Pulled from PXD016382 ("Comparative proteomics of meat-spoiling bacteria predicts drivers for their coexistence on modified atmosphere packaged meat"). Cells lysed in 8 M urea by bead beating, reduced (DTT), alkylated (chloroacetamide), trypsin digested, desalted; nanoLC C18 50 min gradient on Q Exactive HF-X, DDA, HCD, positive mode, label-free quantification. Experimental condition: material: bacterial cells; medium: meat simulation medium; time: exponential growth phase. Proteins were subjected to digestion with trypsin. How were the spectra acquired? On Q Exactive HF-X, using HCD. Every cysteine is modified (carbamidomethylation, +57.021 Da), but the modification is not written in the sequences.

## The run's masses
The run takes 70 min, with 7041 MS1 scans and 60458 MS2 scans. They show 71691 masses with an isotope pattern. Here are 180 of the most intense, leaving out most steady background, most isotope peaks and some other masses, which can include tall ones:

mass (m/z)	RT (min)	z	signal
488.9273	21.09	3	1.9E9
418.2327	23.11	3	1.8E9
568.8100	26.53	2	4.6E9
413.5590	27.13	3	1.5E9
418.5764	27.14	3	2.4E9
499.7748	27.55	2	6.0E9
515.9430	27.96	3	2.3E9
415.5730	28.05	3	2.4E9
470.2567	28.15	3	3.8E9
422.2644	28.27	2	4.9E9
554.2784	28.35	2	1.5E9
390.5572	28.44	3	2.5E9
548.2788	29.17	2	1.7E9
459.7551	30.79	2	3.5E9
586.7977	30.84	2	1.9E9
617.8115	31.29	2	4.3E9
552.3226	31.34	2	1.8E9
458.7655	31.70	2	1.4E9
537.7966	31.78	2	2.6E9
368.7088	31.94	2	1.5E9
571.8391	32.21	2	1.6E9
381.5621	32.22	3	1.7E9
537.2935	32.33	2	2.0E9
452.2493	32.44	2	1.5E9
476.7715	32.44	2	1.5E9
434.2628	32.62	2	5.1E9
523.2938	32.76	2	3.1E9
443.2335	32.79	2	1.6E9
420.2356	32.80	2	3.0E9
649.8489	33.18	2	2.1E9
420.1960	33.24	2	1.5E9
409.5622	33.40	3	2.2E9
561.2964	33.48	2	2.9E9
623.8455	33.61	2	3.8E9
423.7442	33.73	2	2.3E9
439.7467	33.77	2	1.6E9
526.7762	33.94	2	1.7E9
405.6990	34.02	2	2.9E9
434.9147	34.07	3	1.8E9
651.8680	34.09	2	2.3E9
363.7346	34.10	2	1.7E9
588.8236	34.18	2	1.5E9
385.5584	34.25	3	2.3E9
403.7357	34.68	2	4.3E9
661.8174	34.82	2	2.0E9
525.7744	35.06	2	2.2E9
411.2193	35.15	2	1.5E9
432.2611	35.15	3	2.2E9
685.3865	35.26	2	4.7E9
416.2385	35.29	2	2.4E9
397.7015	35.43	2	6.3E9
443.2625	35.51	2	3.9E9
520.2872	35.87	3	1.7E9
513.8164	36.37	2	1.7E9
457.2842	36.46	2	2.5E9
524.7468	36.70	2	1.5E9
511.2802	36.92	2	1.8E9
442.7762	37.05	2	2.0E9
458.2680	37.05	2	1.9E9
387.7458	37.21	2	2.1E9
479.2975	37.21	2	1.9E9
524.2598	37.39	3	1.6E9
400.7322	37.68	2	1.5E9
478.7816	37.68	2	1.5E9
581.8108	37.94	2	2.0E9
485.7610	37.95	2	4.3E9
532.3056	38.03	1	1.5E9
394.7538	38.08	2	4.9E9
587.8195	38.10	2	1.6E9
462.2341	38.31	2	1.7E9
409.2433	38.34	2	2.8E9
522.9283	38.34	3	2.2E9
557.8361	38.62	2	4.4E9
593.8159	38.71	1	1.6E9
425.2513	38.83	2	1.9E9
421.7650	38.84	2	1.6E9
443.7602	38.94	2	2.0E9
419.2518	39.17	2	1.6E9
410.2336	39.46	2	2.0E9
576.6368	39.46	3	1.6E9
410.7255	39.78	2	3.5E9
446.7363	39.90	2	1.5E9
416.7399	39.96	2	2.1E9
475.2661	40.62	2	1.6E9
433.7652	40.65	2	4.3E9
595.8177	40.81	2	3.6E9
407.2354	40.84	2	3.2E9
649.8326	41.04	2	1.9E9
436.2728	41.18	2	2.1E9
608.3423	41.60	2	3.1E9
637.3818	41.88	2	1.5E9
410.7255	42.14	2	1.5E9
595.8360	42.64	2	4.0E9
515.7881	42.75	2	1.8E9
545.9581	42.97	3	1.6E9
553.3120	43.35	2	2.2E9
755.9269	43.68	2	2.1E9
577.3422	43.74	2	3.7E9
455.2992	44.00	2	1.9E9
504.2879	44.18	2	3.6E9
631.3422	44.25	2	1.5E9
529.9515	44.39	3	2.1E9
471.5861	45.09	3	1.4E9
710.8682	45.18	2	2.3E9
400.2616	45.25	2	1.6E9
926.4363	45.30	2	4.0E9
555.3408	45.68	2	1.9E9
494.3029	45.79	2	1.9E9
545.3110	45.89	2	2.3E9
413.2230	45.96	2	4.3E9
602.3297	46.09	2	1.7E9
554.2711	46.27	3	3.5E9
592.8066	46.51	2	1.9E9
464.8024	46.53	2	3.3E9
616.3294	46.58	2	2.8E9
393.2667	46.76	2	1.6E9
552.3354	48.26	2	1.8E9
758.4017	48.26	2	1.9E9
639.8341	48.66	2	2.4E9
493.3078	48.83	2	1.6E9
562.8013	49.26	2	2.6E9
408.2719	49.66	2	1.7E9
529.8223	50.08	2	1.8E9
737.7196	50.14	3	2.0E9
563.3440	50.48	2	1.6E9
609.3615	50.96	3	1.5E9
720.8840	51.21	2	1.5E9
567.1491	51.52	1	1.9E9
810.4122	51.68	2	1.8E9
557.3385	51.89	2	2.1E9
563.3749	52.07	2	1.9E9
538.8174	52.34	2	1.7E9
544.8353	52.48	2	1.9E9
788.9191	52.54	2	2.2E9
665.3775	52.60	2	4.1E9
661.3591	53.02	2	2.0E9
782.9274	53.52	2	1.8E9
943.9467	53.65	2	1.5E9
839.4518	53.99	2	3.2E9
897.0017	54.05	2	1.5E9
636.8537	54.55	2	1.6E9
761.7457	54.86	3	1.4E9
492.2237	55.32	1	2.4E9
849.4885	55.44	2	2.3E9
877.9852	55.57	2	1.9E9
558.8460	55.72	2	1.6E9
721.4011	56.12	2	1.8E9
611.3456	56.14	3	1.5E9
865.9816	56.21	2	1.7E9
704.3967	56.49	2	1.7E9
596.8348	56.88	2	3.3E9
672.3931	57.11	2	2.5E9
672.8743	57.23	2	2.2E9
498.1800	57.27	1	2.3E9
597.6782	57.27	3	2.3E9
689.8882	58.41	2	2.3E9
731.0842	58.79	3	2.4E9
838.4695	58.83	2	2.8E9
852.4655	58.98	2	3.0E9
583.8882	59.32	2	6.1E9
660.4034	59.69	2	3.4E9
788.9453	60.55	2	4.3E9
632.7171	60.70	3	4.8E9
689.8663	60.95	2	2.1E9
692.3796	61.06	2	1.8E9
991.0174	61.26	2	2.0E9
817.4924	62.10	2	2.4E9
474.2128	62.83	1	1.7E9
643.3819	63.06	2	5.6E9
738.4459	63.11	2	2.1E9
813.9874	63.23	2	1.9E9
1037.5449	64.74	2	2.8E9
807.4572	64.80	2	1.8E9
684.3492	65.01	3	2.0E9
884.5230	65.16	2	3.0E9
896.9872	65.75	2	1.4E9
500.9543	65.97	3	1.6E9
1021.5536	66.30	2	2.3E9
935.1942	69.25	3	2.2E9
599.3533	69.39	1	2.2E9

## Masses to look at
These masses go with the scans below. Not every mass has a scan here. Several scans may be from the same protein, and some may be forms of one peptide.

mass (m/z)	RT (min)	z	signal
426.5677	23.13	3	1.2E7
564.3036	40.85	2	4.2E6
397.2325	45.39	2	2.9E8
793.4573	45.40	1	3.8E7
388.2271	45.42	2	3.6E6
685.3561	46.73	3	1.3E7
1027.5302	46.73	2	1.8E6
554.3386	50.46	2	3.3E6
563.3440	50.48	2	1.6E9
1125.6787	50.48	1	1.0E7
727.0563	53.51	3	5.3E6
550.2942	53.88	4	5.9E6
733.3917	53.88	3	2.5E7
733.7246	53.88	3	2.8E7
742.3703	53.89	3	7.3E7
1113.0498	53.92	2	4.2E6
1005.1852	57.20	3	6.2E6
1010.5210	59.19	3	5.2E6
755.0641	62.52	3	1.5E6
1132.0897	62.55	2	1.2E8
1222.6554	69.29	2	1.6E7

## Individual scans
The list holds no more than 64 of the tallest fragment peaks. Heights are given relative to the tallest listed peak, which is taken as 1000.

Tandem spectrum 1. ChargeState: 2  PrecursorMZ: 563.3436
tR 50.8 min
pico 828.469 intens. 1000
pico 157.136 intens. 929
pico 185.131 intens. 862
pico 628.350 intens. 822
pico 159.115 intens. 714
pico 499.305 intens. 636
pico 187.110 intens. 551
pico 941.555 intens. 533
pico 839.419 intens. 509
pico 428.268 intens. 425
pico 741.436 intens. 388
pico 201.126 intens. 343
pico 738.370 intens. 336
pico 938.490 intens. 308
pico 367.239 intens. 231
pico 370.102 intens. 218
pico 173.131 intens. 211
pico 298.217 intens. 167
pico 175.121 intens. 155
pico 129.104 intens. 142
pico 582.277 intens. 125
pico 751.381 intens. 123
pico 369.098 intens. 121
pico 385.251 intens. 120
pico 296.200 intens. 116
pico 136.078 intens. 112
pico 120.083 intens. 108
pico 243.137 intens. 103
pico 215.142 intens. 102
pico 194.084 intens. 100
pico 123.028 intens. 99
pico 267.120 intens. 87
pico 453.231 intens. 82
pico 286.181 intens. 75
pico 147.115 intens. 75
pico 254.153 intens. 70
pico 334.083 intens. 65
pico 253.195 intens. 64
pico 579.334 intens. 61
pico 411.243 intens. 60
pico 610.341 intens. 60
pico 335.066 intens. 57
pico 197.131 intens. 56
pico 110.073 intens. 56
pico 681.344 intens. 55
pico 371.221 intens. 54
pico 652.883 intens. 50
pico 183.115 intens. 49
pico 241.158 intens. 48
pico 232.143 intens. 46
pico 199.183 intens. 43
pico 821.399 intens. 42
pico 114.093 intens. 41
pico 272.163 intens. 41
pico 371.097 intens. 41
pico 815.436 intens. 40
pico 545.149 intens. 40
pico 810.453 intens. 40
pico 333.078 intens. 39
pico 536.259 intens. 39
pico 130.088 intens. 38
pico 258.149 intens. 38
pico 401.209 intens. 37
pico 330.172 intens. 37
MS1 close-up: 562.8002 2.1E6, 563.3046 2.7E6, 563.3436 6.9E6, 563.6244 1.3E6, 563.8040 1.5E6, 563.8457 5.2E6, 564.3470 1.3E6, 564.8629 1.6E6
Peak annotations: 175.121 -> y1 +R | 232.143 -> y2 +G | 428.268 -> y4 +PV | 499.305 -> y5 +A | 628.350 -> y6 +E | 741.436 -> y7 +L | 371.221 -> y7 2+ | 828.469 -> y8 +S | 941.555 -> y9 +L | 185.131 -> b2 +AI | 298.217 -> b3 +L | 385.251 -> b4 +S | 411.243 -> y4-NH3 | 610.341 -> y6-H2O | 810.453 -> y8-H2O | 367.239 -> b4-H2O | 157.136 -> a2 | 173.131 -> int. LS-CO | 183.115 -> int. LS-H2O | 197.131 -> int. PV | 201.126 -> int. LS | 215.142 -> int. LE-CO | 243.137 -> int. LE | 254.153 -> int. PVG | 330.172 -> int. SLE | 401.209 -> int. SLEA
Match: AILSLEAPVGR
Probability: 99%

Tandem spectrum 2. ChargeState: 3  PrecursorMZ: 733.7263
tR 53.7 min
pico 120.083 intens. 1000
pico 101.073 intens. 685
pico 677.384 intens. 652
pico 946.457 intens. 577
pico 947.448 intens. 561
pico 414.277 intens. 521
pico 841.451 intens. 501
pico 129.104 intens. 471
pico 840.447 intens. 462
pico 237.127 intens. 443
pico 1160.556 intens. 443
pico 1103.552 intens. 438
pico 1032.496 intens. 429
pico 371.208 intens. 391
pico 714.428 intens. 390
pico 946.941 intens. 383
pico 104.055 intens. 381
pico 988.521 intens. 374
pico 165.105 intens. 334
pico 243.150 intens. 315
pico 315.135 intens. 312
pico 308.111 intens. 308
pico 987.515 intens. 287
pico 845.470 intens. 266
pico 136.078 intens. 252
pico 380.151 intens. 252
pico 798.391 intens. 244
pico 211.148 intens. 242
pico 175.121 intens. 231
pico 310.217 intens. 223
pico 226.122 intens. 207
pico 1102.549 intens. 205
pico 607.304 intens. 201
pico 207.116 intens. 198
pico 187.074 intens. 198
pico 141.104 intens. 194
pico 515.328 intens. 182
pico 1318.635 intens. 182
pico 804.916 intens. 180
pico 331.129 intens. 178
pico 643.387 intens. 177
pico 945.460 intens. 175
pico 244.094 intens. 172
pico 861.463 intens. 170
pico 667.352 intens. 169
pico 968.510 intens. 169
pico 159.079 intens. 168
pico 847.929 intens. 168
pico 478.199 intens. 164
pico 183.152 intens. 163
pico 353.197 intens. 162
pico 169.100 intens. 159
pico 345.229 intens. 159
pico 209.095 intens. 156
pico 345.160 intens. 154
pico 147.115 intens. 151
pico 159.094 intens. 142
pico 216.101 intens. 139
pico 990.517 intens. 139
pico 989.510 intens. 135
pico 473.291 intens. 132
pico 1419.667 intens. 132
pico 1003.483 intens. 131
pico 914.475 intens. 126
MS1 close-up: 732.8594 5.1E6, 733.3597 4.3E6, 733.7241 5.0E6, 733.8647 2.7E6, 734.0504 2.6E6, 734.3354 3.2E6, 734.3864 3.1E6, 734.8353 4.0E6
Peak annotations: 147.115 -> y1 +K | 946.457 -> y7 | 1318.635 -> y10 +GWE | 1419.667 -> y11 +T | 914.475 -> y15 2+ | 243.150 -> b2 +NK | 371.208 -> b3 +Q | 129.104 -> y1-H2O | 226.122 -> b2-NH3 | 353.197 -> b3-H2O | 101.073 -> Imm-Q | 104.055 -> Imm-M | 120.083 -> Imm-F | 159.094 -> Imm-W
Match: NKQPIVVTGWEPHWMFTK with an M+1 precursor
Probability: 70%

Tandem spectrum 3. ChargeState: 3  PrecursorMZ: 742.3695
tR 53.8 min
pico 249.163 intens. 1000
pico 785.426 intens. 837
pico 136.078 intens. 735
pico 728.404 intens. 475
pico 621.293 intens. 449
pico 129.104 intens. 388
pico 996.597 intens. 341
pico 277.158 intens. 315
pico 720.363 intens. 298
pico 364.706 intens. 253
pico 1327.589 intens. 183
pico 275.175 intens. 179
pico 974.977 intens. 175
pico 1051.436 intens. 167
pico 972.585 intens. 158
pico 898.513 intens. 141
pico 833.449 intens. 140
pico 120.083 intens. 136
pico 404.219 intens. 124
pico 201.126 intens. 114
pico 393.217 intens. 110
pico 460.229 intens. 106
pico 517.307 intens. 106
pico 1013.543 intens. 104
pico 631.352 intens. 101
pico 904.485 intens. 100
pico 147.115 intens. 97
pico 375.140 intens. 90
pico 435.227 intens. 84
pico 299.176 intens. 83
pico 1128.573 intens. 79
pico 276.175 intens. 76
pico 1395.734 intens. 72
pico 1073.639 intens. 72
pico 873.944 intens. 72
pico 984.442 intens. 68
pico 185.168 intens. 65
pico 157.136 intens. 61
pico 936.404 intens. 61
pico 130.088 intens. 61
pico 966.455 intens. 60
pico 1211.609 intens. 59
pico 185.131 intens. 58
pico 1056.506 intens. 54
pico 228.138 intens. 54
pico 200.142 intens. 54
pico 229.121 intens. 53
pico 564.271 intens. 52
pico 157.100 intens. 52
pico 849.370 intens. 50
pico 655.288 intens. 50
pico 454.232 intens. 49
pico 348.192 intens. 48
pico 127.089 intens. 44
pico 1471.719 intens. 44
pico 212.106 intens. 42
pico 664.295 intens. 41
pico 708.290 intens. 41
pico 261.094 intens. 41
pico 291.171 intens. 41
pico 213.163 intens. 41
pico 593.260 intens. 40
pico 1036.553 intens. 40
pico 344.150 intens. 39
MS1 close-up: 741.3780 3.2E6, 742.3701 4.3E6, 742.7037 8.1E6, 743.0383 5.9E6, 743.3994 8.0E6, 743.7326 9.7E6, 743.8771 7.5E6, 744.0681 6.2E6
Peak annotations: 147.115 -> y1 +K | 275.175 -> y3 +GA | 404.219 -> y4 +E | 517.307 -> y5 +L | 631.352 -> y6 +N | 728.404 -> y7 +P | 364.706 -> y7 2+ | 785.426 -> y8 +G | 393.217 -> y8 2+ | 898.513 -> y9 +L | 1013.543 -> y10 +D | 1128.573 -> y11 +D | 1471.719 -> y14 +DDL | 873.944 -> y16 2+ +FK | 974.977 -> y18 2+ +SD | 1056.506 -> y19 2+ +Y | 277.158 -> b2 +LY | 984.442 -> b8 | 1327.589 -> b11 +LDD | 664.295 -> b11 2+ | 129.104 -> y1-H2O | 130.088 -> y1-NH3 | 200.142 -> y2-H2O | 201.126 -> y2-NH3 | 966.455 -> y18-NH3 2+ | 655.288 -> b11-H2O 2+ | 249.163 -> a2 | 212.106 -> int. PN | 228.138 -> int. NL | 229.121 -> int. DL | 276.175 -> int. FK | 344.150 -> int. DDL | 120.083 -> Imm-F | 136.078 -> Imm-Y
Match: LYSDFKDDLDDLGPNLEGAK
Probability: 99%
Looks chimeric with: ALNITPSATLVISGK (2+, m/z 742.95): 185.131 -> b2 | 291.171 -> y3 | 299.176 -> b3 | 972.585 -> y10 | 1073.639 -> y11

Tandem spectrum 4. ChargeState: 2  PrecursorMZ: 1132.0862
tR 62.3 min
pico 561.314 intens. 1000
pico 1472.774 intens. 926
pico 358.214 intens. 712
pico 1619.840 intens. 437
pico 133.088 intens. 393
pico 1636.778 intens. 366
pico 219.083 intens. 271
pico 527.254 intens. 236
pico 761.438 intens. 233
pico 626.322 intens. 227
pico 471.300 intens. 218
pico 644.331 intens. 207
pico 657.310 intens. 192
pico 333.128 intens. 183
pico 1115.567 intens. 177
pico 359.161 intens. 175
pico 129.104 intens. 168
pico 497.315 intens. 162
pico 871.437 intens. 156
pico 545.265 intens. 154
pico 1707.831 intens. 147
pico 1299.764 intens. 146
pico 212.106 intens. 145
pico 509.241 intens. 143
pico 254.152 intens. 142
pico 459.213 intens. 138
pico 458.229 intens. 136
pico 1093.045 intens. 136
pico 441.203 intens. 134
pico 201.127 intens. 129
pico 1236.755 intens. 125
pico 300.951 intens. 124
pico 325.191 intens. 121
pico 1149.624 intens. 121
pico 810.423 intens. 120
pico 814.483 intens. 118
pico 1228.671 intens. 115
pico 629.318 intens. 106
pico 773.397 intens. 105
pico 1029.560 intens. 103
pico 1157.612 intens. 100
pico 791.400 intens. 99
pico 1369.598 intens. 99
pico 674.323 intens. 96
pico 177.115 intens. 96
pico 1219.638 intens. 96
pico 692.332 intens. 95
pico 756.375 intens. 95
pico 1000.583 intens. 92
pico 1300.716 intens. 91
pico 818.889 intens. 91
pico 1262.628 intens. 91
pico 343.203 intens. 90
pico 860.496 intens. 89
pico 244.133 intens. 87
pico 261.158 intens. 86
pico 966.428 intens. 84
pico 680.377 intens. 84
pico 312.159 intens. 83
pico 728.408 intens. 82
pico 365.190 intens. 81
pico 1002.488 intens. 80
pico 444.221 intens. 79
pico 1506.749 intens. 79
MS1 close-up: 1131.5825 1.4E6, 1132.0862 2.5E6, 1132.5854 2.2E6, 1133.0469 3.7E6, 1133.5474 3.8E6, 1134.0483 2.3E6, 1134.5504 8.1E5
Peak annotations: 261.158 -> y2 +NK | 358.214 -> y3 +P | 471.300 -> y4 +L | 728.408 -> y6 +AW | 1029.560 -> y9 +AET | 1157.612 -> y10 +Q | 1472.774 -> y13 +PFA | 1619.840 -> y14 +F | 810.423 -> y14 2+ | 201.127 -> b2 +VT | 343.203 -> b4 +AA | 458.229 -> b5 +D | 545.265 -> b6 +S | 644.331 -> b7 +V | 791.400 -> b8 +F | 129.104 -> y1-H2O | 244.133 -> y2-NH3 | 254.152 -> b3-H2O | 325.191 -> b4-H2O | 527.254 -> b6-H2O | 626.322 -> b7-H2O | 773.397 -> b8-H2O | 359.161 -> int. TAAD
Match: VTAADSVFPFAQAETAWLPNK
Probability: 99%

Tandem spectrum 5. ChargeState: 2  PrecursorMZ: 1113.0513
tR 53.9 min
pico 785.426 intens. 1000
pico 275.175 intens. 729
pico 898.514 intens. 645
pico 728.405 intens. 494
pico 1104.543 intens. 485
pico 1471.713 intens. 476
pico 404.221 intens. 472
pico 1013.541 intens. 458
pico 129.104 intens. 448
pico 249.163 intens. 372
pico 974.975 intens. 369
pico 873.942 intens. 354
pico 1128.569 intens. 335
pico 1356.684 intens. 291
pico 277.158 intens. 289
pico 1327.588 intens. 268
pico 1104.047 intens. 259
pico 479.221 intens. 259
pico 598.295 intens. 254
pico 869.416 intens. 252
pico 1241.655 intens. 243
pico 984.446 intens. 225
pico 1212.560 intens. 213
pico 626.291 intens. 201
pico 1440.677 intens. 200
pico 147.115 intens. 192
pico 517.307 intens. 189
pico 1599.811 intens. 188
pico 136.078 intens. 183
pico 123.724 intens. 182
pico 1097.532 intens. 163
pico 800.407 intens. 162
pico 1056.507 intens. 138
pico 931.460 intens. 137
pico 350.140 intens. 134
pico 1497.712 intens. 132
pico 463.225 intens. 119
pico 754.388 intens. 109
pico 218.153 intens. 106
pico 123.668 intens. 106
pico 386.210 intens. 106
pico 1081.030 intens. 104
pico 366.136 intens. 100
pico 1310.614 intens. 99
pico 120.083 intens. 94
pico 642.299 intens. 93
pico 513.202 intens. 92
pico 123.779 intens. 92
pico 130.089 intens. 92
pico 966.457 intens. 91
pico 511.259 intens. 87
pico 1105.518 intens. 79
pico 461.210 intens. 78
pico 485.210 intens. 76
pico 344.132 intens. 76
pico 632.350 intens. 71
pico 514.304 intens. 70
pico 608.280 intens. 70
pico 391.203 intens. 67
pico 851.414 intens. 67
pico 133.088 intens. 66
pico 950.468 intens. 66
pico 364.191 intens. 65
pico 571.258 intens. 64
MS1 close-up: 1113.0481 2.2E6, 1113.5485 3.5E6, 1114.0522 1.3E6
The same neutral mass as scan 3, in a different charge state and at about the same time. Recurring here: that scan's y8, y9, y10, y11, y14, y16 2+, y18 2+ and y19 2+.
Peak annotations: 147.115 -> y1 +K | 218.153 -> y2 +A | 275.175 -> y3 +G | 404.221 -> y4 +E | 517.307 -> y5 +L | 728.405 -> y7 +PN | 785.426 -> y8 +G | 898.514 -> y9 +L | 1013.541 -> y10 +D | 1128.569 -> y11 +D | 1241.655 -> y12 +L | 1356.684 -> y13 +D | 1471.713 -> y14 +D | 1599.811 -> y15 +K | 800.407 -> y15 2+ | 873.942 -> y16 2+ +F | 931.460 -> y17 2+ +D | 974.975 -> y18 2+ +S | 1056.507 -> y19 2+ +Y | 277.158 -> b2 +LY | 364.191 -> b3 +S | 479.221 -> b4 +D | 626.291 -> b5 +F | 754.388 -> b6 +K | 869.416 -> b7 +D | 984.446 -> b8 +D | 1097.532 -> b9 +L | 1212.560 -> b10 +D | 1327.588 -> b11 +D | 1440.677 -> b12 +L | 129.104 -> y1-H2O | 130.089 -> y1-NH3 | 386.210 -> y4-H2O | 966.457 -> y18-NH3 2+ | 461.210 -> b4-H2O | 608.280 -> b5-H2O | 851.414 -> b7-H2O | 249.163 -> a2 | 598.295 -> a5 | 1104.047 -> parent-H2O 2+ | 1104.543 -> parent-NH3 2+ | 350.140 -> int. SDF | 366.136 -> int. YSD | 391.203 -> int. DFK | 511.259 -> int. PNLEG | 513.202 -> int. YSDF | 120.083 -> Imm-F | 136.078 -> Imm-Y
Match: LYSDFKDDLDDLGPNLEGAK
Probability: 99%

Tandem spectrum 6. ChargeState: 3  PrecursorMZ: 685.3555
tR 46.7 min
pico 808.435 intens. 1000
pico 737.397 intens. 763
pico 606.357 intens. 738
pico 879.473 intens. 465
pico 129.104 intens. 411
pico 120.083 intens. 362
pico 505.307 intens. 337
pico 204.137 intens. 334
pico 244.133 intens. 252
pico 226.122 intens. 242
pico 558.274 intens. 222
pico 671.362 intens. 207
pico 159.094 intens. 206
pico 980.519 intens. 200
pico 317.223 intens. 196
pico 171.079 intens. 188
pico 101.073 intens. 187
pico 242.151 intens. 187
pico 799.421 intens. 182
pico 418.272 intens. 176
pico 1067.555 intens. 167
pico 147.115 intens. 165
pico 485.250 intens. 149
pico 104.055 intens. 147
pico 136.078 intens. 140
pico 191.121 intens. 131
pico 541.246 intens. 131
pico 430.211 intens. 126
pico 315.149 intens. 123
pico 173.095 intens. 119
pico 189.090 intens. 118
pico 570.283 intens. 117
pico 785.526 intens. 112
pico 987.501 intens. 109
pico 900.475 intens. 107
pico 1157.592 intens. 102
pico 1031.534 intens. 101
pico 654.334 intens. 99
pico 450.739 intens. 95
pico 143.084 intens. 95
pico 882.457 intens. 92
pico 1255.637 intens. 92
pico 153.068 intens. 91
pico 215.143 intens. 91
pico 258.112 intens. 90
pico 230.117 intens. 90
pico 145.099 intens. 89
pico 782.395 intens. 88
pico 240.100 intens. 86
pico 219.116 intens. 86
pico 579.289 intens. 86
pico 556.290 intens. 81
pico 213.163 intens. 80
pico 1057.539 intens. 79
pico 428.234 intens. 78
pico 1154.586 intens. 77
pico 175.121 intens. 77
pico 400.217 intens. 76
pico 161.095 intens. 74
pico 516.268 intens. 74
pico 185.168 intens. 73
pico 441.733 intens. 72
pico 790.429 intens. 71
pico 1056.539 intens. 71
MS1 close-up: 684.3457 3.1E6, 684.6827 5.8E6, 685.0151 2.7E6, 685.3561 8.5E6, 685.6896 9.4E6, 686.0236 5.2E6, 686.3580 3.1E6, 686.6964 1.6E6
Peak annotations: 147.115 -> y1 +K | 204.137 -> y2 +G | 317.223 -> y3 +L | 418.272 -> y4 +T | 505.307 -> y5 +S | 606.357 -> y6 +T | 737.397 -> y7 +M | 808.435 -> y8 +A | 879.473 -> y9 +A | 980.519 -> y10 +T | 1067.555 -> y11 +S | 1154.586 -> y12 +S | 1255.637 -> y13 +T | 244.133 -> b2 +DK | 430.211 -> b3 +W | 558.274 -> b4 +Q | 671.362 -> b5 +L | 799.421 -> b6 +Q | 400.217 -> b6 2+ | 900.475 -> b7 +T | 450.739 -> b7 2+ | 987.501 -> b8 +S | 129.104 -> y1-H2O | 790.429 -> y8-H2O | 226.122 -> b2-H2O | 541.246 -> b4-NH3 | 654.334 -> b5-NH3 | 782.395 -> b6-NH3 | 882.457 -> b7-H2O | 441.733 -> b7-H2O 2+ | 485.250 -> b8-H2O 2+ | 579.289 -> b10-H2O 2+ | 143.084 -> int. AA | 145.099 -> int. TA-CO | 161.095 -> int. TS-CO | 171.079 -> int. TS-H2O | 173.095 -> int. TA | 189.090 -> int. TS | 215.143 -> int. TL | 230.117 -> int. QT | 242.151 -> int. QL | 315.149 -> int. WQ | 428.234 -> int. WQL | 101.073 -> Imm-Q | 104.055 -> Imm-M | 159.094 -> Imm-W
Match: DKWQLQTSSTAAMTSTLGK
Probability: 99%

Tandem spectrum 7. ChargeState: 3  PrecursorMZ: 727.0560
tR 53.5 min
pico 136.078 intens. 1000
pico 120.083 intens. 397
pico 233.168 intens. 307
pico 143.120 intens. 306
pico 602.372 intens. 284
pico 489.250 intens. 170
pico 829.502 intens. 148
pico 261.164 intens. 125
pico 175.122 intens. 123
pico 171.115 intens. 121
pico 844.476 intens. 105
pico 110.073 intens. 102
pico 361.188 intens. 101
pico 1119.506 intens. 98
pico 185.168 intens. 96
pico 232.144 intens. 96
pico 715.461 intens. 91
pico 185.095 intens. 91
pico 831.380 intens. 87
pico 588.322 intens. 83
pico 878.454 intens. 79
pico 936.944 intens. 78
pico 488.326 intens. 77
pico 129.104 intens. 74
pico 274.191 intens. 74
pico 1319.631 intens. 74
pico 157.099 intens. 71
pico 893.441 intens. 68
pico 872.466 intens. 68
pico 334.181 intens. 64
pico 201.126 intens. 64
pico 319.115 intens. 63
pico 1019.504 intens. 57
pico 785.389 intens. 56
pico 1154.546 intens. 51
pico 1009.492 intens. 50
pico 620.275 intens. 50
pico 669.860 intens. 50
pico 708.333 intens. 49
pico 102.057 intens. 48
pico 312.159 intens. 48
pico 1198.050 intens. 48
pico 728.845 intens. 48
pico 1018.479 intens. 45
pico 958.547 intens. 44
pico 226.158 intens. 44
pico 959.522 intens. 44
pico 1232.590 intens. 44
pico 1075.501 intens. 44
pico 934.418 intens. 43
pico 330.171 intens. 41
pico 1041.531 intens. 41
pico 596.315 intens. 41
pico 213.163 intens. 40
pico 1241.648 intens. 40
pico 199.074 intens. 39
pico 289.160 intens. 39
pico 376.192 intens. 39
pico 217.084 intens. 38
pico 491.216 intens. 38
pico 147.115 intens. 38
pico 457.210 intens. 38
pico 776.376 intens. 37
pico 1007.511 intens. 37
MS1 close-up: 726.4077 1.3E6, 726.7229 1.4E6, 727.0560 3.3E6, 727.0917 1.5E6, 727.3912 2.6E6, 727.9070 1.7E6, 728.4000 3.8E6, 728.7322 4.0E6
Peak annotations: 175.122 -> y1 +R | 274.191 -> y2 +V | 488.326 -> y4 +TI | 602.372 -> y5 +N | 715.461 -> y6 +I | 829.502 -> y7 +N | 958.547 -> y8 +E | 844.476 -> y16 2+ | 261.164 -> b2 +FL | 376.192 -> b3 +D | 491.216 -> b4 +D | 872.466 -> b8 | 233.168 -> a2 | 102.057 -> Imm-E | 120.083 -> Imm-F
Match: FLDDPKGVFGGSENINTIVR with an M+1 precursor
Probability: 99%

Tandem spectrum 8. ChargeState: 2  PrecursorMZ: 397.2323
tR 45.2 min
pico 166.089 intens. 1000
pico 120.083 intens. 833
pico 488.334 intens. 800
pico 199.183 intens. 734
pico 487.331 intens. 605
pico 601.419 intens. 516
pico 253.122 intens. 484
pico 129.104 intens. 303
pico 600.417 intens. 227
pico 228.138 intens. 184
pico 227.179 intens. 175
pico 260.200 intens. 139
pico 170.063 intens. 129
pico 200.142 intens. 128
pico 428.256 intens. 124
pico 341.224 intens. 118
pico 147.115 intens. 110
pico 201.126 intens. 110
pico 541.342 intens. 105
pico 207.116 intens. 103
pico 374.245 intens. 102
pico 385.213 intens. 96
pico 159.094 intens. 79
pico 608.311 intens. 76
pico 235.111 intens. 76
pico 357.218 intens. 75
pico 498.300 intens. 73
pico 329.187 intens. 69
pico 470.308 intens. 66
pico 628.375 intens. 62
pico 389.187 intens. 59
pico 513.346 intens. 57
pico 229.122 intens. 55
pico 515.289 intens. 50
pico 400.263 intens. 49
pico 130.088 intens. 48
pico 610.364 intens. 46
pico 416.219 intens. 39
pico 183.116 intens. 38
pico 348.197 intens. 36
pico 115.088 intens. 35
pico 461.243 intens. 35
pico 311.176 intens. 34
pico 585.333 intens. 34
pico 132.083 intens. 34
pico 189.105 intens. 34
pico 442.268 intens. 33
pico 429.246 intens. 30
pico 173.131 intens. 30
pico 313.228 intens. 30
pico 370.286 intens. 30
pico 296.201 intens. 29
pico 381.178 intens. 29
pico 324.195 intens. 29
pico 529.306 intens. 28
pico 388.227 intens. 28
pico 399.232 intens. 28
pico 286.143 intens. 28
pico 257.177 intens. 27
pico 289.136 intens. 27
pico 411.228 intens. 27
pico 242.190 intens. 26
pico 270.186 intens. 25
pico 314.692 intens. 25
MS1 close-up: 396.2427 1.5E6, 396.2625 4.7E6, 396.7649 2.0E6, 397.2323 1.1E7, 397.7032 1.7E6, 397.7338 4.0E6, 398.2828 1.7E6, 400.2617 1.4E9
Peak annotations: 166.089 -> y1 +F | 253.122 -> y2 +S | 200.142 -> b2 +AK | 329.187 -> b3 +E | 428.256 -> b4 +V | 541.342 -> b5 +L | 628.375 -> b6 +S | 314.692 -> b6 2+ | 235.111 -> y2-H2O | 348.197 -> y3-H2O | 183.116 -> b2-NH3 | 311.176 -> b3-H2O | 411.228 -> b4-NH3 | 610.364 -> b6-H2O | 400.263 -> a4 | 513.346 -> a5 | 388.227 -> parent-H2O 2+ | 357.218 -> int. KEV | 120.083 -> Imm-F
Match: AKEVLSF
Probability: 98%

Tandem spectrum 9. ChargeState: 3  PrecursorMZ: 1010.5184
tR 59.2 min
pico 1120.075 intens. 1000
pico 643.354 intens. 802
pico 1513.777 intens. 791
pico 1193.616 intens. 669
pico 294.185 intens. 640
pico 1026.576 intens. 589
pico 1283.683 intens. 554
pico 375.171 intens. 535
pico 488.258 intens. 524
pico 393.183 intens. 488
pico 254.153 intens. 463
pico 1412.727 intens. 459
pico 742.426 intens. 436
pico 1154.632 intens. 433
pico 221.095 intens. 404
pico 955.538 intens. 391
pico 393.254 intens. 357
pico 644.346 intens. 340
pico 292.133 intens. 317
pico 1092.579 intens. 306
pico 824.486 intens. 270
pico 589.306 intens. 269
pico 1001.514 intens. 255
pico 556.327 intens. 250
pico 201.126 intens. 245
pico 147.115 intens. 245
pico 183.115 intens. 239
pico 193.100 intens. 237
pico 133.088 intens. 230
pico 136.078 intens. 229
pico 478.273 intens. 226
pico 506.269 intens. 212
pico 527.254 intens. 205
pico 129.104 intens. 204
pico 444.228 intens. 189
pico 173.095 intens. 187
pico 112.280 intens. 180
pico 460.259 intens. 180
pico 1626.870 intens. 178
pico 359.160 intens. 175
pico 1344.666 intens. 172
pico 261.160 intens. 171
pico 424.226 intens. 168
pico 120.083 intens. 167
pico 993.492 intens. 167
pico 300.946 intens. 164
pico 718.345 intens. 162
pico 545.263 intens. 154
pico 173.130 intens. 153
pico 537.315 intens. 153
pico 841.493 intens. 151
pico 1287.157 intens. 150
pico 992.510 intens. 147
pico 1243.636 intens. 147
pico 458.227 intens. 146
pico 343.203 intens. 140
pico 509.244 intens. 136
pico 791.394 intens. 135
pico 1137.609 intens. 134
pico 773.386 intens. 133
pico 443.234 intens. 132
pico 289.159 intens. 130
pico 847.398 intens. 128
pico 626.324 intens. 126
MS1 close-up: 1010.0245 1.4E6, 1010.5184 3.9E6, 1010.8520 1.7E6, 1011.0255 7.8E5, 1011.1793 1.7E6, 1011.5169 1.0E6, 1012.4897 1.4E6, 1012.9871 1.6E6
Peak annotations: 147.115 -> y1 +K | 261.160 -> y2 +N | 424.226 -> y3 +Y | 537.315 -> y4 +I | 1092.579 -> y9 | 1120.075 -> y19 2+ | 1193.616 -> y20 2+ +F | 201.126 -> b2 +VT | 343.203 -> b4 +AA | 458.227 -> b5 +D | 545.263 -> b6 +S | 791.394 -> b8 +VF | 129.104 -> y1-H2O | 183.115 -> b2-H2O | 254.153 -> b3-H2O | 527.254 -> b6-H2O | 626.324 -> b7-H2O | 773.386 -> b8-H2O | 173.130 -> a2 | 359.160 -> int. TAAD | 444.228 -> int. PFAQ | 120.083 -> Imm-F | 136.078 -> Imm-Y
Match: VTAADSVFPFAQAETAW[Dioxidation]LPNKTDIYNK
Probability: 35%

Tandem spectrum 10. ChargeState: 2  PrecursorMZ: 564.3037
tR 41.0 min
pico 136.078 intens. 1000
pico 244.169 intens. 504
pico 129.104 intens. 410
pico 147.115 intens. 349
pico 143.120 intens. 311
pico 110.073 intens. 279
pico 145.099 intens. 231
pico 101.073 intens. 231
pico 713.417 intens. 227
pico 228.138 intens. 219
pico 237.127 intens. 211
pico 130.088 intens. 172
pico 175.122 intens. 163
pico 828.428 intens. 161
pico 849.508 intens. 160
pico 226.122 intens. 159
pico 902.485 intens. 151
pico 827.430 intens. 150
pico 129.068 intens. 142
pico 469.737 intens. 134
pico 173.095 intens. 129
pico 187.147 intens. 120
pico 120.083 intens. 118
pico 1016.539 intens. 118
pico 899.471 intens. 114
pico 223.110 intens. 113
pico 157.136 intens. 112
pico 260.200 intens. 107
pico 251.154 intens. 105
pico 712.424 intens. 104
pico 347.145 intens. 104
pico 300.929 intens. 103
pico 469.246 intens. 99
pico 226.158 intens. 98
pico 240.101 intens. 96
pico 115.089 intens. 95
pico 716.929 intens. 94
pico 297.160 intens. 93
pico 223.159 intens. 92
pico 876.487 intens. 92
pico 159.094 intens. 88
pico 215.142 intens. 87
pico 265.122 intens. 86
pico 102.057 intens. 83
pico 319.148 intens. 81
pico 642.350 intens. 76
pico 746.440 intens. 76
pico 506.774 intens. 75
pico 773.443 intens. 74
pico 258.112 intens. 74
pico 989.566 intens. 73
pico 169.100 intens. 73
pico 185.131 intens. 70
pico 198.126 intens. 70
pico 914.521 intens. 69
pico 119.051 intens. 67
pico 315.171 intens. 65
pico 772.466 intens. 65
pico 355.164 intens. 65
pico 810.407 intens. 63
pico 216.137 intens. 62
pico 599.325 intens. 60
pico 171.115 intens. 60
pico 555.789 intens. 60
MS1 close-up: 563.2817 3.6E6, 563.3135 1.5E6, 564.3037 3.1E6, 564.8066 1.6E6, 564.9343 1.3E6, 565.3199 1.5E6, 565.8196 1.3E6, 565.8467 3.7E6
Peak annotations: 147.115 -> y1 +K | 260.200 -> y2 +I | 773.443 -> y7 | 902.485 -> y8 +E | 226.122 -> b2 +PQ | 355.164 -> b3 +E | 129.104 -> y1-H2O | 130.088 -> y1-NH3 | 506.774 -> y9-H2O 2+ | 198.126 -> a2 | 555.789 -> parent-NH3 2+ | 101.073 -> Imm-Q | 102.057 -> Imm-E | 159.094 -> Imm-W
Match: PQEAAANWIK
Probability: 60%

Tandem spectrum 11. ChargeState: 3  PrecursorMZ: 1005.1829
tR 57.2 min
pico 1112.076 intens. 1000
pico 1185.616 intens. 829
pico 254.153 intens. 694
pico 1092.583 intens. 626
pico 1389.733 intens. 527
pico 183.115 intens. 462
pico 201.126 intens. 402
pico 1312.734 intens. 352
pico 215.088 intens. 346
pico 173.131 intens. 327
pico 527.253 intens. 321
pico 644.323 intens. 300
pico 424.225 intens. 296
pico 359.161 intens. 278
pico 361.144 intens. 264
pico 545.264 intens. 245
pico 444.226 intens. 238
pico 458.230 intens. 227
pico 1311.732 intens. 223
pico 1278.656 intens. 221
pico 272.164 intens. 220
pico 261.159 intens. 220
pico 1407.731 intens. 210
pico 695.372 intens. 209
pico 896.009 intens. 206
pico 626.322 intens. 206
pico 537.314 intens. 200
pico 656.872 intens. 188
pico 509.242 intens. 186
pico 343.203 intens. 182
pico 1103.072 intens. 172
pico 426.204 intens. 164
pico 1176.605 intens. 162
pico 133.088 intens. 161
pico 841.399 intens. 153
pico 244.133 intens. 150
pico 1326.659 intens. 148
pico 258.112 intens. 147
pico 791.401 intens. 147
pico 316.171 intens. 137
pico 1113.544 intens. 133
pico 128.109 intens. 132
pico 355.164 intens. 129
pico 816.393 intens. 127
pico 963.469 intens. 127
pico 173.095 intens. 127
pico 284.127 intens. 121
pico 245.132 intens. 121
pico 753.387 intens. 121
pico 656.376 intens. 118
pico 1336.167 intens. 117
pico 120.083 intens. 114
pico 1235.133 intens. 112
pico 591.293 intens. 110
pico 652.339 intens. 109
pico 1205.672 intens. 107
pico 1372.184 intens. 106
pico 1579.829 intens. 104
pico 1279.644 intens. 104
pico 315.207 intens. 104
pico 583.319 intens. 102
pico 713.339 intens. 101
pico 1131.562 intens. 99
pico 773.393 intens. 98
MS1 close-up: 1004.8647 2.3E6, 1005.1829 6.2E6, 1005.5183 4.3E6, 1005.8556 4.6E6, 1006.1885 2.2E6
Compared with scan 4, the neutral mass is about 750.37 Da heavier. The peaks in common include that scan's b2, b4, b5, b6, b8 and y2. Moved by the same mass, divided by the ion's charge: that scan's y14 2+ to 1185.616 (y20 2+ here).
Peak annotations: 261.159 -> y2 +NK | 424.225 -> y3 +Y | 537.314 -> y4 +I | 652.339 -> y5 +D | 753.387 -> y6 +T | 1092.583 -> y9 +PNK | 1205.672 -> y10 +L | 1407.731 -> y11 +W[Oxidation] | 1579.829 -> y13 +TA | 1112.076 -> y19 2+ | 1185.616 -> y20 2+ +F | 1235.133 -> y21 2+ +V | 1278.656 -> y22 2+ +S | 1336.167 -> y23 2+ +D | 201.126 -> b2 +VT | 272.164 -> b3 +A | 343.203 -> b4 +A | 458.230 -> b5 +D | 545.264 -> b6 +S | 791.401 -> b8 +VF | 244.133 -> y2-NH3 | 1389.733 -> y11-H2O | 695.372 -> y11-H2O 2+ | 1103.072 -> y19-H2O 2+ | 1176.605 -> y20-H2O 2+ | 183.115 -> b2-H2O | 254.153 -> b3-H2O | 527.253 -> b6-H2O | 626.322 -> b7-H2O | 773.393 -> b8-H2O | 173.131 -> a2 | 315.207 -> a4 | 173.095 -> int. TA | 245.132 -> int. FP | 258.112 -> int. AAD | 316.171 -> int. W[Oxidation]L | 359.161 -> int. TAAD | 444.226 -> int. PFAQ | 120.083 -> Imm-F
Match: VTAADSVFPFAQAETAW[Oxidation]LPNKTDIYNK
Probability: 90%

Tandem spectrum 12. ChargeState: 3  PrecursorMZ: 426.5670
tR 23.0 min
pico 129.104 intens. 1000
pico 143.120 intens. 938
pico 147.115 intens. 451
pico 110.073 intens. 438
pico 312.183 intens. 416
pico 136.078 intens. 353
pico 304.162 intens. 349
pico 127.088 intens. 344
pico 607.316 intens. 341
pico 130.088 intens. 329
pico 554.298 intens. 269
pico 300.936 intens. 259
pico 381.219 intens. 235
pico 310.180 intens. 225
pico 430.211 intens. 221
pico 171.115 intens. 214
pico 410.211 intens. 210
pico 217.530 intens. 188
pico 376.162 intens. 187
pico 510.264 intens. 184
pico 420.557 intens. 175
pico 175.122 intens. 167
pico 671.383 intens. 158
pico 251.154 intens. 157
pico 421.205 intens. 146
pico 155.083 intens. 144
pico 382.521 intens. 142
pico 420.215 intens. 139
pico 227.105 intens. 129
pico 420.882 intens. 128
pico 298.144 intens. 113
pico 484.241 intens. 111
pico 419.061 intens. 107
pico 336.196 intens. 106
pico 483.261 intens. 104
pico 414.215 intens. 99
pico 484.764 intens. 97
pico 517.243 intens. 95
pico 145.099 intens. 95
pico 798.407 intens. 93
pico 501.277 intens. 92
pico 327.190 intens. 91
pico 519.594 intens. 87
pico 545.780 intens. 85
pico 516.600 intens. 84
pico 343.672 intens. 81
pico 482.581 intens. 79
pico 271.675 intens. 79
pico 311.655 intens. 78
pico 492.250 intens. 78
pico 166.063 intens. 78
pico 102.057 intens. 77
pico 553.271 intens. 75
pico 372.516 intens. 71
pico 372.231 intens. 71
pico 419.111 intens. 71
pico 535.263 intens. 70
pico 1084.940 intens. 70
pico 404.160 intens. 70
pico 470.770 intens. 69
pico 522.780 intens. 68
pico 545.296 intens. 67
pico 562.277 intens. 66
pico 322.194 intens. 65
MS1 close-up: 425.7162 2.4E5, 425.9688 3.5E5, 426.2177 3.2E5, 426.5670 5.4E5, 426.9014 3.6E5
Peak annotations: 147.115 -> y1 +K | 310.180 -> y2 +Y | 381.219 -> y3 +A | 510.264 -> y4 +E | 607.316 -> y5 +P | 304.162 -> y5 2+ | 554.298 -> y9 2+ | 171.115 -> b2 +GL | 271.675 -> b5 2+ +KKD | 671.383 -> b6 +E | 336.196 -> b6 2+ | 484.764 -> b9 2+ +PEA | 129.104 -> y1-H2O | 130.088 -> y1-NH3 | 492.250 -> y4-H2O | 545.296 -> y9-H2O 2+ | 545.780 -> y9-NH3 2+ | 327.190 -> b6-H2O 2+ | 143.120 -> a2 | 227.105 -> int. EP | 298.144 -> int. PEA | 372.231 -> int. KKD | 501.277 -> int. KKDE | 102.057 -> Imm-E | 136.078 -> Imm-Y
Match: GLKKDEPEAYK
Probability: 90%

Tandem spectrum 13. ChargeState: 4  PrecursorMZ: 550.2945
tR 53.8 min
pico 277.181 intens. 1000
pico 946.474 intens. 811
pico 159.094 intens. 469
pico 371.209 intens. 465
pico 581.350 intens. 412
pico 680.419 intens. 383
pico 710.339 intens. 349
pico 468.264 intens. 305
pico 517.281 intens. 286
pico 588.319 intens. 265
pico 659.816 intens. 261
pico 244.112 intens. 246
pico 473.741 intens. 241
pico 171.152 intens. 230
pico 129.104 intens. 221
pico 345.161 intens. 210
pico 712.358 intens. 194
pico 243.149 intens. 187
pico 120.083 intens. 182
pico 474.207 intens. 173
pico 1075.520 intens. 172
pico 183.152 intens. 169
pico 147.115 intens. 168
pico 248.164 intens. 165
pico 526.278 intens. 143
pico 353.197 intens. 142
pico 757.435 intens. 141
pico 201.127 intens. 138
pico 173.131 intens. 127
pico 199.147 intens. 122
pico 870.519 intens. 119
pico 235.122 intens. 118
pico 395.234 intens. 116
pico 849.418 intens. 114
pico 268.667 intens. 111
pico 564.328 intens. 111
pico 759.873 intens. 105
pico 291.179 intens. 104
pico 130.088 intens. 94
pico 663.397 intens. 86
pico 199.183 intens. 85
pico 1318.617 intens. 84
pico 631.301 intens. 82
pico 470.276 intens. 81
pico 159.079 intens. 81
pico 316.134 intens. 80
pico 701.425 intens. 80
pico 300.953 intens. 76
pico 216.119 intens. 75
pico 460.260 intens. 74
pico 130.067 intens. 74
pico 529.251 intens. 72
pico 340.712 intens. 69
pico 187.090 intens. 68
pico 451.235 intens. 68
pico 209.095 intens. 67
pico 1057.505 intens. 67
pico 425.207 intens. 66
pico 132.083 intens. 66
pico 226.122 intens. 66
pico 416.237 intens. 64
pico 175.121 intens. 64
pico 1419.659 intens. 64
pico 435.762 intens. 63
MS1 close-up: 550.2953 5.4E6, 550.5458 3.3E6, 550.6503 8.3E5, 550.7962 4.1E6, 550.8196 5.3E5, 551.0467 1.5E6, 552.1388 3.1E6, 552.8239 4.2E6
Peak annotations: 147.115 -> y1 +K | 248.164 -> y2 +T | 395.234 -> y3 +F | 526.278 -> y4 +M | 712.358 -> y5 +W | 849.418 -> y6 +H | 946.474 -> y7 +P | 473.741 -> y7 2+ | 1075.520 -> y8 +E | 631.301 -> y9 2+ +W | 1318.617 -> y10 +G | 659.816 -> y10 2+ | 1419.659 -> y11 +T | 710.339 -> y11 2+ | 759.873 -> y12 2+ +V | 243.149 -> b2 +NK | 371.209 -> b3 +Q | 468.264 -> b4 +P | 581.350 -> b5 +I | 291.179 -> b5 2+ | 680.419 -> b6 +V | 340.712 -> b6 2+ | 129.104 -> y1-H2O | 130.088 -> y1-NH3 | 1057.505 -> y8-H2O | 529.251 -> y8-H2O 2+ | 226.122 -> b2-NH3 | 353.197 -> b3-H2O | 451.235 -> b4-NH3 | 564.328 -> b5-NH3 | 663.397 -> b6-NH3 | 159.079 -> int. TG | 171.152 -> int. VV-CO | 173.131 -> int. VT-CO | 199.147 -> int. VV | 201.127 -> int. VT | 235.122 -> int. PH | 244.112 -> int. GW | 316.134 -> int. WE | 345.161 -> int. TGW | 474.207 -> int. TGWE | 120.083 -> Imm-F | 159.094 -> Imm-W
Match: NKQPIVVTGWEPHWMFTK
Probability: 99%

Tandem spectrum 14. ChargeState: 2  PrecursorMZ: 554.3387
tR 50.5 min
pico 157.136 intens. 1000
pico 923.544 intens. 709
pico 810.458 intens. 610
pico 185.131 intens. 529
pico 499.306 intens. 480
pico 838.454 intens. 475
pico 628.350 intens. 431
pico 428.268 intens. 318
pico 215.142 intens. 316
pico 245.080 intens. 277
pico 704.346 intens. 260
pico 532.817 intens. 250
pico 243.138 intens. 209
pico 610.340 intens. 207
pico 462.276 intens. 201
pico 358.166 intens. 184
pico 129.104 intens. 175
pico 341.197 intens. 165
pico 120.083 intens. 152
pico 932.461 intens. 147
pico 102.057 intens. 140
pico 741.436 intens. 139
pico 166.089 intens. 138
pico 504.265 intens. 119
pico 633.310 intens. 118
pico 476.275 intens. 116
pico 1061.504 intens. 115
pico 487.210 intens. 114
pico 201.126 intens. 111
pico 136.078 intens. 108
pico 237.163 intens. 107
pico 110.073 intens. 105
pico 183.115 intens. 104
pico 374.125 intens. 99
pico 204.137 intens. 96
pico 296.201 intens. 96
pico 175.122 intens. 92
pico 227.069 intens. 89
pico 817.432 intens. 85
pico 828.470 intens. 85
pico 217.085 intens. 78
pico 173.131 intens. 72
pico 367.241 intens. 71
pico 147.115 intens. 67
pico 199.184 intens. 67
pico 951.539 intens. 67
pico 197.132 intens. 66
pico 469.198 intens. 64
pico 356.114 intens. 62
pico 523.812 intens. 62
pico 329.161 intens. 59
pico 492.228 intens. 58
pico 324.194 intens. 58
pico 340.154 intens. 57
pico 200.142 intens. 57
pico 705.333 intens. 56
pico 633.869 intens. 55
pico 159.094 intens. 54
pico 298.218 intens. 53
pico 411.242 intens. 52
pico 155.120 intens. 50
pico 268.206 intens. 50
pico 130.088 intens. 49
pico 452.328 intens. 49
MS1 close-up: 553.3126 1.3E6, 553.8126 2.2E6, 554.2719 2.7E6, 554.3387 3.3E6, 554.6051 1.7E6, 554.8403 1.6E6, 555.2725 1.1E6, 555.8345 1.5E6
Compared with scan 1, the neutral mass is about 18.01 Da lighter. Recurring here: scan 1's b2, b3, y1, y4, y5, y6 and y7. Shifted by that mass: that scan's b4 to 367.241, y8 to 810.458, y9 to 923.544.
Peak annotations: 175.122 -> y1 +R | 428.268 -> y4 +PVG | 499.306 -> y5 +A | 628.350 -> y6 +E | 741.436 -> y7 +L | 810.458 -> y8 +S[Dehydrated] | 923.544 -> y9 +L | 462.276 -> y9 2+ | 185.131 -> b2 +AI | 298.218 -> b3 +L | 367.241 -> b4 +S[Dehydrated] | 411.242 -> y4-NH3 | 610.340 -> y6-H2O | 157.136 -> a2 | 155.120 -> int. LS[Dehydrated]-CO | 183.115 -> int. LS[Dehydrated] | 197.132 -> int. PV | 215.142 -> int. LE-CO | 243.138 -> int. LE | 296.201 -> int. ILS[Dehydrated] | 102.057 -> Imm-E
Match: AILS[Dehydrated]LEAPVGR
Probability: 90%

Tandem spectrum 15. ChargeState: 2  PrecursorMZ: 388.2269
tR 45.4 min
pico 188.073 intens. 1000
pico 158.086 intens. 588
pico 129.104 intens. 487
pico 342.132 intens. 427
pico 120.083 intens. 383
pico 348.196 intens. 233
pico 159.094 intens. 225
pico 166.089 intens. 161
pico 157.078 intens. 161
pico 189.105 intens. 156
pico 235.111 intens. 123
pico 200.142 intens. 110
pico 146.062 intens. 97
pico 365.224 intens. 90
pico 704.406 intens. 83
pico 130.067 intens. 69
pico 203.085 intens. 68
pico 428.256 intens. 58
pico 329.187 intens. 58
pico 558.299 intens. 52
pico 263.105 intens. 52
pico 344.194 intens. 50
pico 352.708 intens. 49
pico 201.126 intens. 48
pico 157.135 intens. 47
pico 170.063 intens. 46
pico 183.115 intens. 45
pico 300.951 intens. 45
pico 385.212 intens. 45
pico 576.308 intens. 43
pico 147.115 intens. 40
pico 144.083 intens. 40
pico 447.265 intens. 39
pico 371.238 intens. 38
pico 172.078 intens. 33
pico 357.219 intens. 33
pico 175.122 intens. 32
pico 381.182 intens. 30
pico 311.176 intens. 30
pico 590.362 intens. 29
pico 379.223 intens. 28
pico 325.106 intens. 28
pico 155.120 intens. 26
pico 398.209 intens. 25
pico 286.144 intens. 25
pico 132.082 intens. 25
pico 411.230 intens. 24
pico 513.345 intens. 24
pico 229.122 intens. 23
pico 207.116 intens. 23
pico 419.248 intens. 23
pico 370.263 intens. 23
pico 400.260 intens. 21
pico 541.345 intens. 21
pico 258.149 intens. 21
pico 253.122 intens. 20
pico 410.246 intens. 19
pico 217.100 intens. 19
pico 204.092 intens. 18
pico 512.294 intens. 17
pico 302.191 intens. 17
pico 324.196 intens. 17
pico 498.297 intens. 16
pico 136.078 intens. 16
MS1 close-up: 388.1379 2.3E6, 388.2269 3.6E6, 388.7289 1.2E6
Relative to scan 8, this peptide measures about 18.01 Da lighter. The peaks in common include scan 8's b2, b3, b4, b5 and y1. Shifted by that mass: that scan's y2 to 235.111.
Peak annotations: 166.089 -> y1 +F | 235.111 -> y2 +S[Dehydrated] | 348.196 -> y3 +L | 447.265 -> y4 +V | 576.308 -> y5 +E | 704.406 -> y6 +K | 352.708 -> y6 2+ | 200.142 -> b2 +AK | 329.187 -> b3 +E | 428.256 -> b4 +V | 541.345 -> b5 +L | 217.100 -> y2-H2O | 558.299 -> y5-H2O | 344.194 -> y6-NH3 2+ | 183.115 -> b2-NH3 | 311.176 -> b3-H2O | 410.246 -> b4-H2O | 411.230 -> b4-NH3 | 400.260 -> a4 | 513.345 -> a5 | 379.223 -> parent-H2O 2+ | 357.219 -> int. KEV | 120.083 -> Imm-F
Match: AKEVLS[Dehydrated]F
Probability: 90%

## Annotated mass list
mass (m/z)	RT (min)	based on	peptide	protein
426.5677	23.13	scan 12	GLKKDEPEAYK	opuAC
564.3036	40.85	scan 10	PQEAAANWIK (uncertain)	opuAC, if the peptide is right
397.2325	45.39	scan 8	AKEVLSF	pdhB
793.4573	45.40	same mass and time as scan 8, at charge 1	AKEVLSF	pdhB
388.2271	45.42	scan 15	AKEVLS[Dehydrated]F	pdhB
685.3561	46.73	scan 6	DKWQLQTSSTAAMTSTLGK	opuAC
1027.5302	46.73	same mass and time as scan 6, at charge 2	DKWQLQTSSTAAMTSTLGK	opuAC
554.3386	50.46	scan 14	AILS[Dehydrated]LEAPVGR	pdhB
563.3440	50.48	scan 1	AILSLEAPVGR	pdhB
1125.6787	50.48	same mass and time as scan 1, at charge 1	AILSLEAPVGR	pdhB
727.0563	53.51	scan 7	FLDDPKGVFGGSENINTIVR with an M+1 precursor	opuAC
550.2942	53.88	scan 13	NKQPIVVTGWEPHWMFTK	opuAC
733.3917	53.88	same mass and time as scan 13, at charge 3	NKQPIVVTGWEPHWMFTK	opuAC
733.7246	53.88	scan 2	NKQPIVVTGWEPHWMFTK with an M+1 precursor (uncertain)	opuAC, if the peptide is right
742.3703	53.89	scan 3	LYSDFKDDLDDLGPNLEGAK	opuAC
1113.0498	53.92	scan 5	LYSDFKDDLDDLGPNLEGAK	opuAC
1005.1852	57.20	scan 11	VTAADSVFPFAQAETAW[Oxidation]LPNKTDIYNK	pdhB
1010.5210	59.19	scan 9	VTAADSVFPFAQAETAW[Dioxidation]LPNKTDIYNK (only a guess)	pdhB, if the peptide is right
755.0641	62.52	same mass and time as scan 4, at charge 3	VTAADSVFPFAQAETAWLPNK	pdhB
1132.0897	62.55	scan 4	VTAADSVFPFAQAETAWLPNK	pdhB
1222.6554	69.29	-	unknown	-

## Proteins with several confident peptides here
- Scans 1, 4, 8, 11, 14 and 15: 4 peptides of Alpha-ketoacid dehydrogenase subunit beta (pdhB, A0A1D2LSI4). These scans cover residues 281-325 of its 325 residues. Scan 9 may belong here too.
- Scans 3, 5, 6, 7, 12 and 13: 5 peptides of Glycine/betaine ABC transporter (opuAC, A0A1D2K3G7). These scans cover residues 65-83, 87-104, 109-128, 130-140 and 257-276 of its 297 residues. Scans 2 and 10 may belong here too.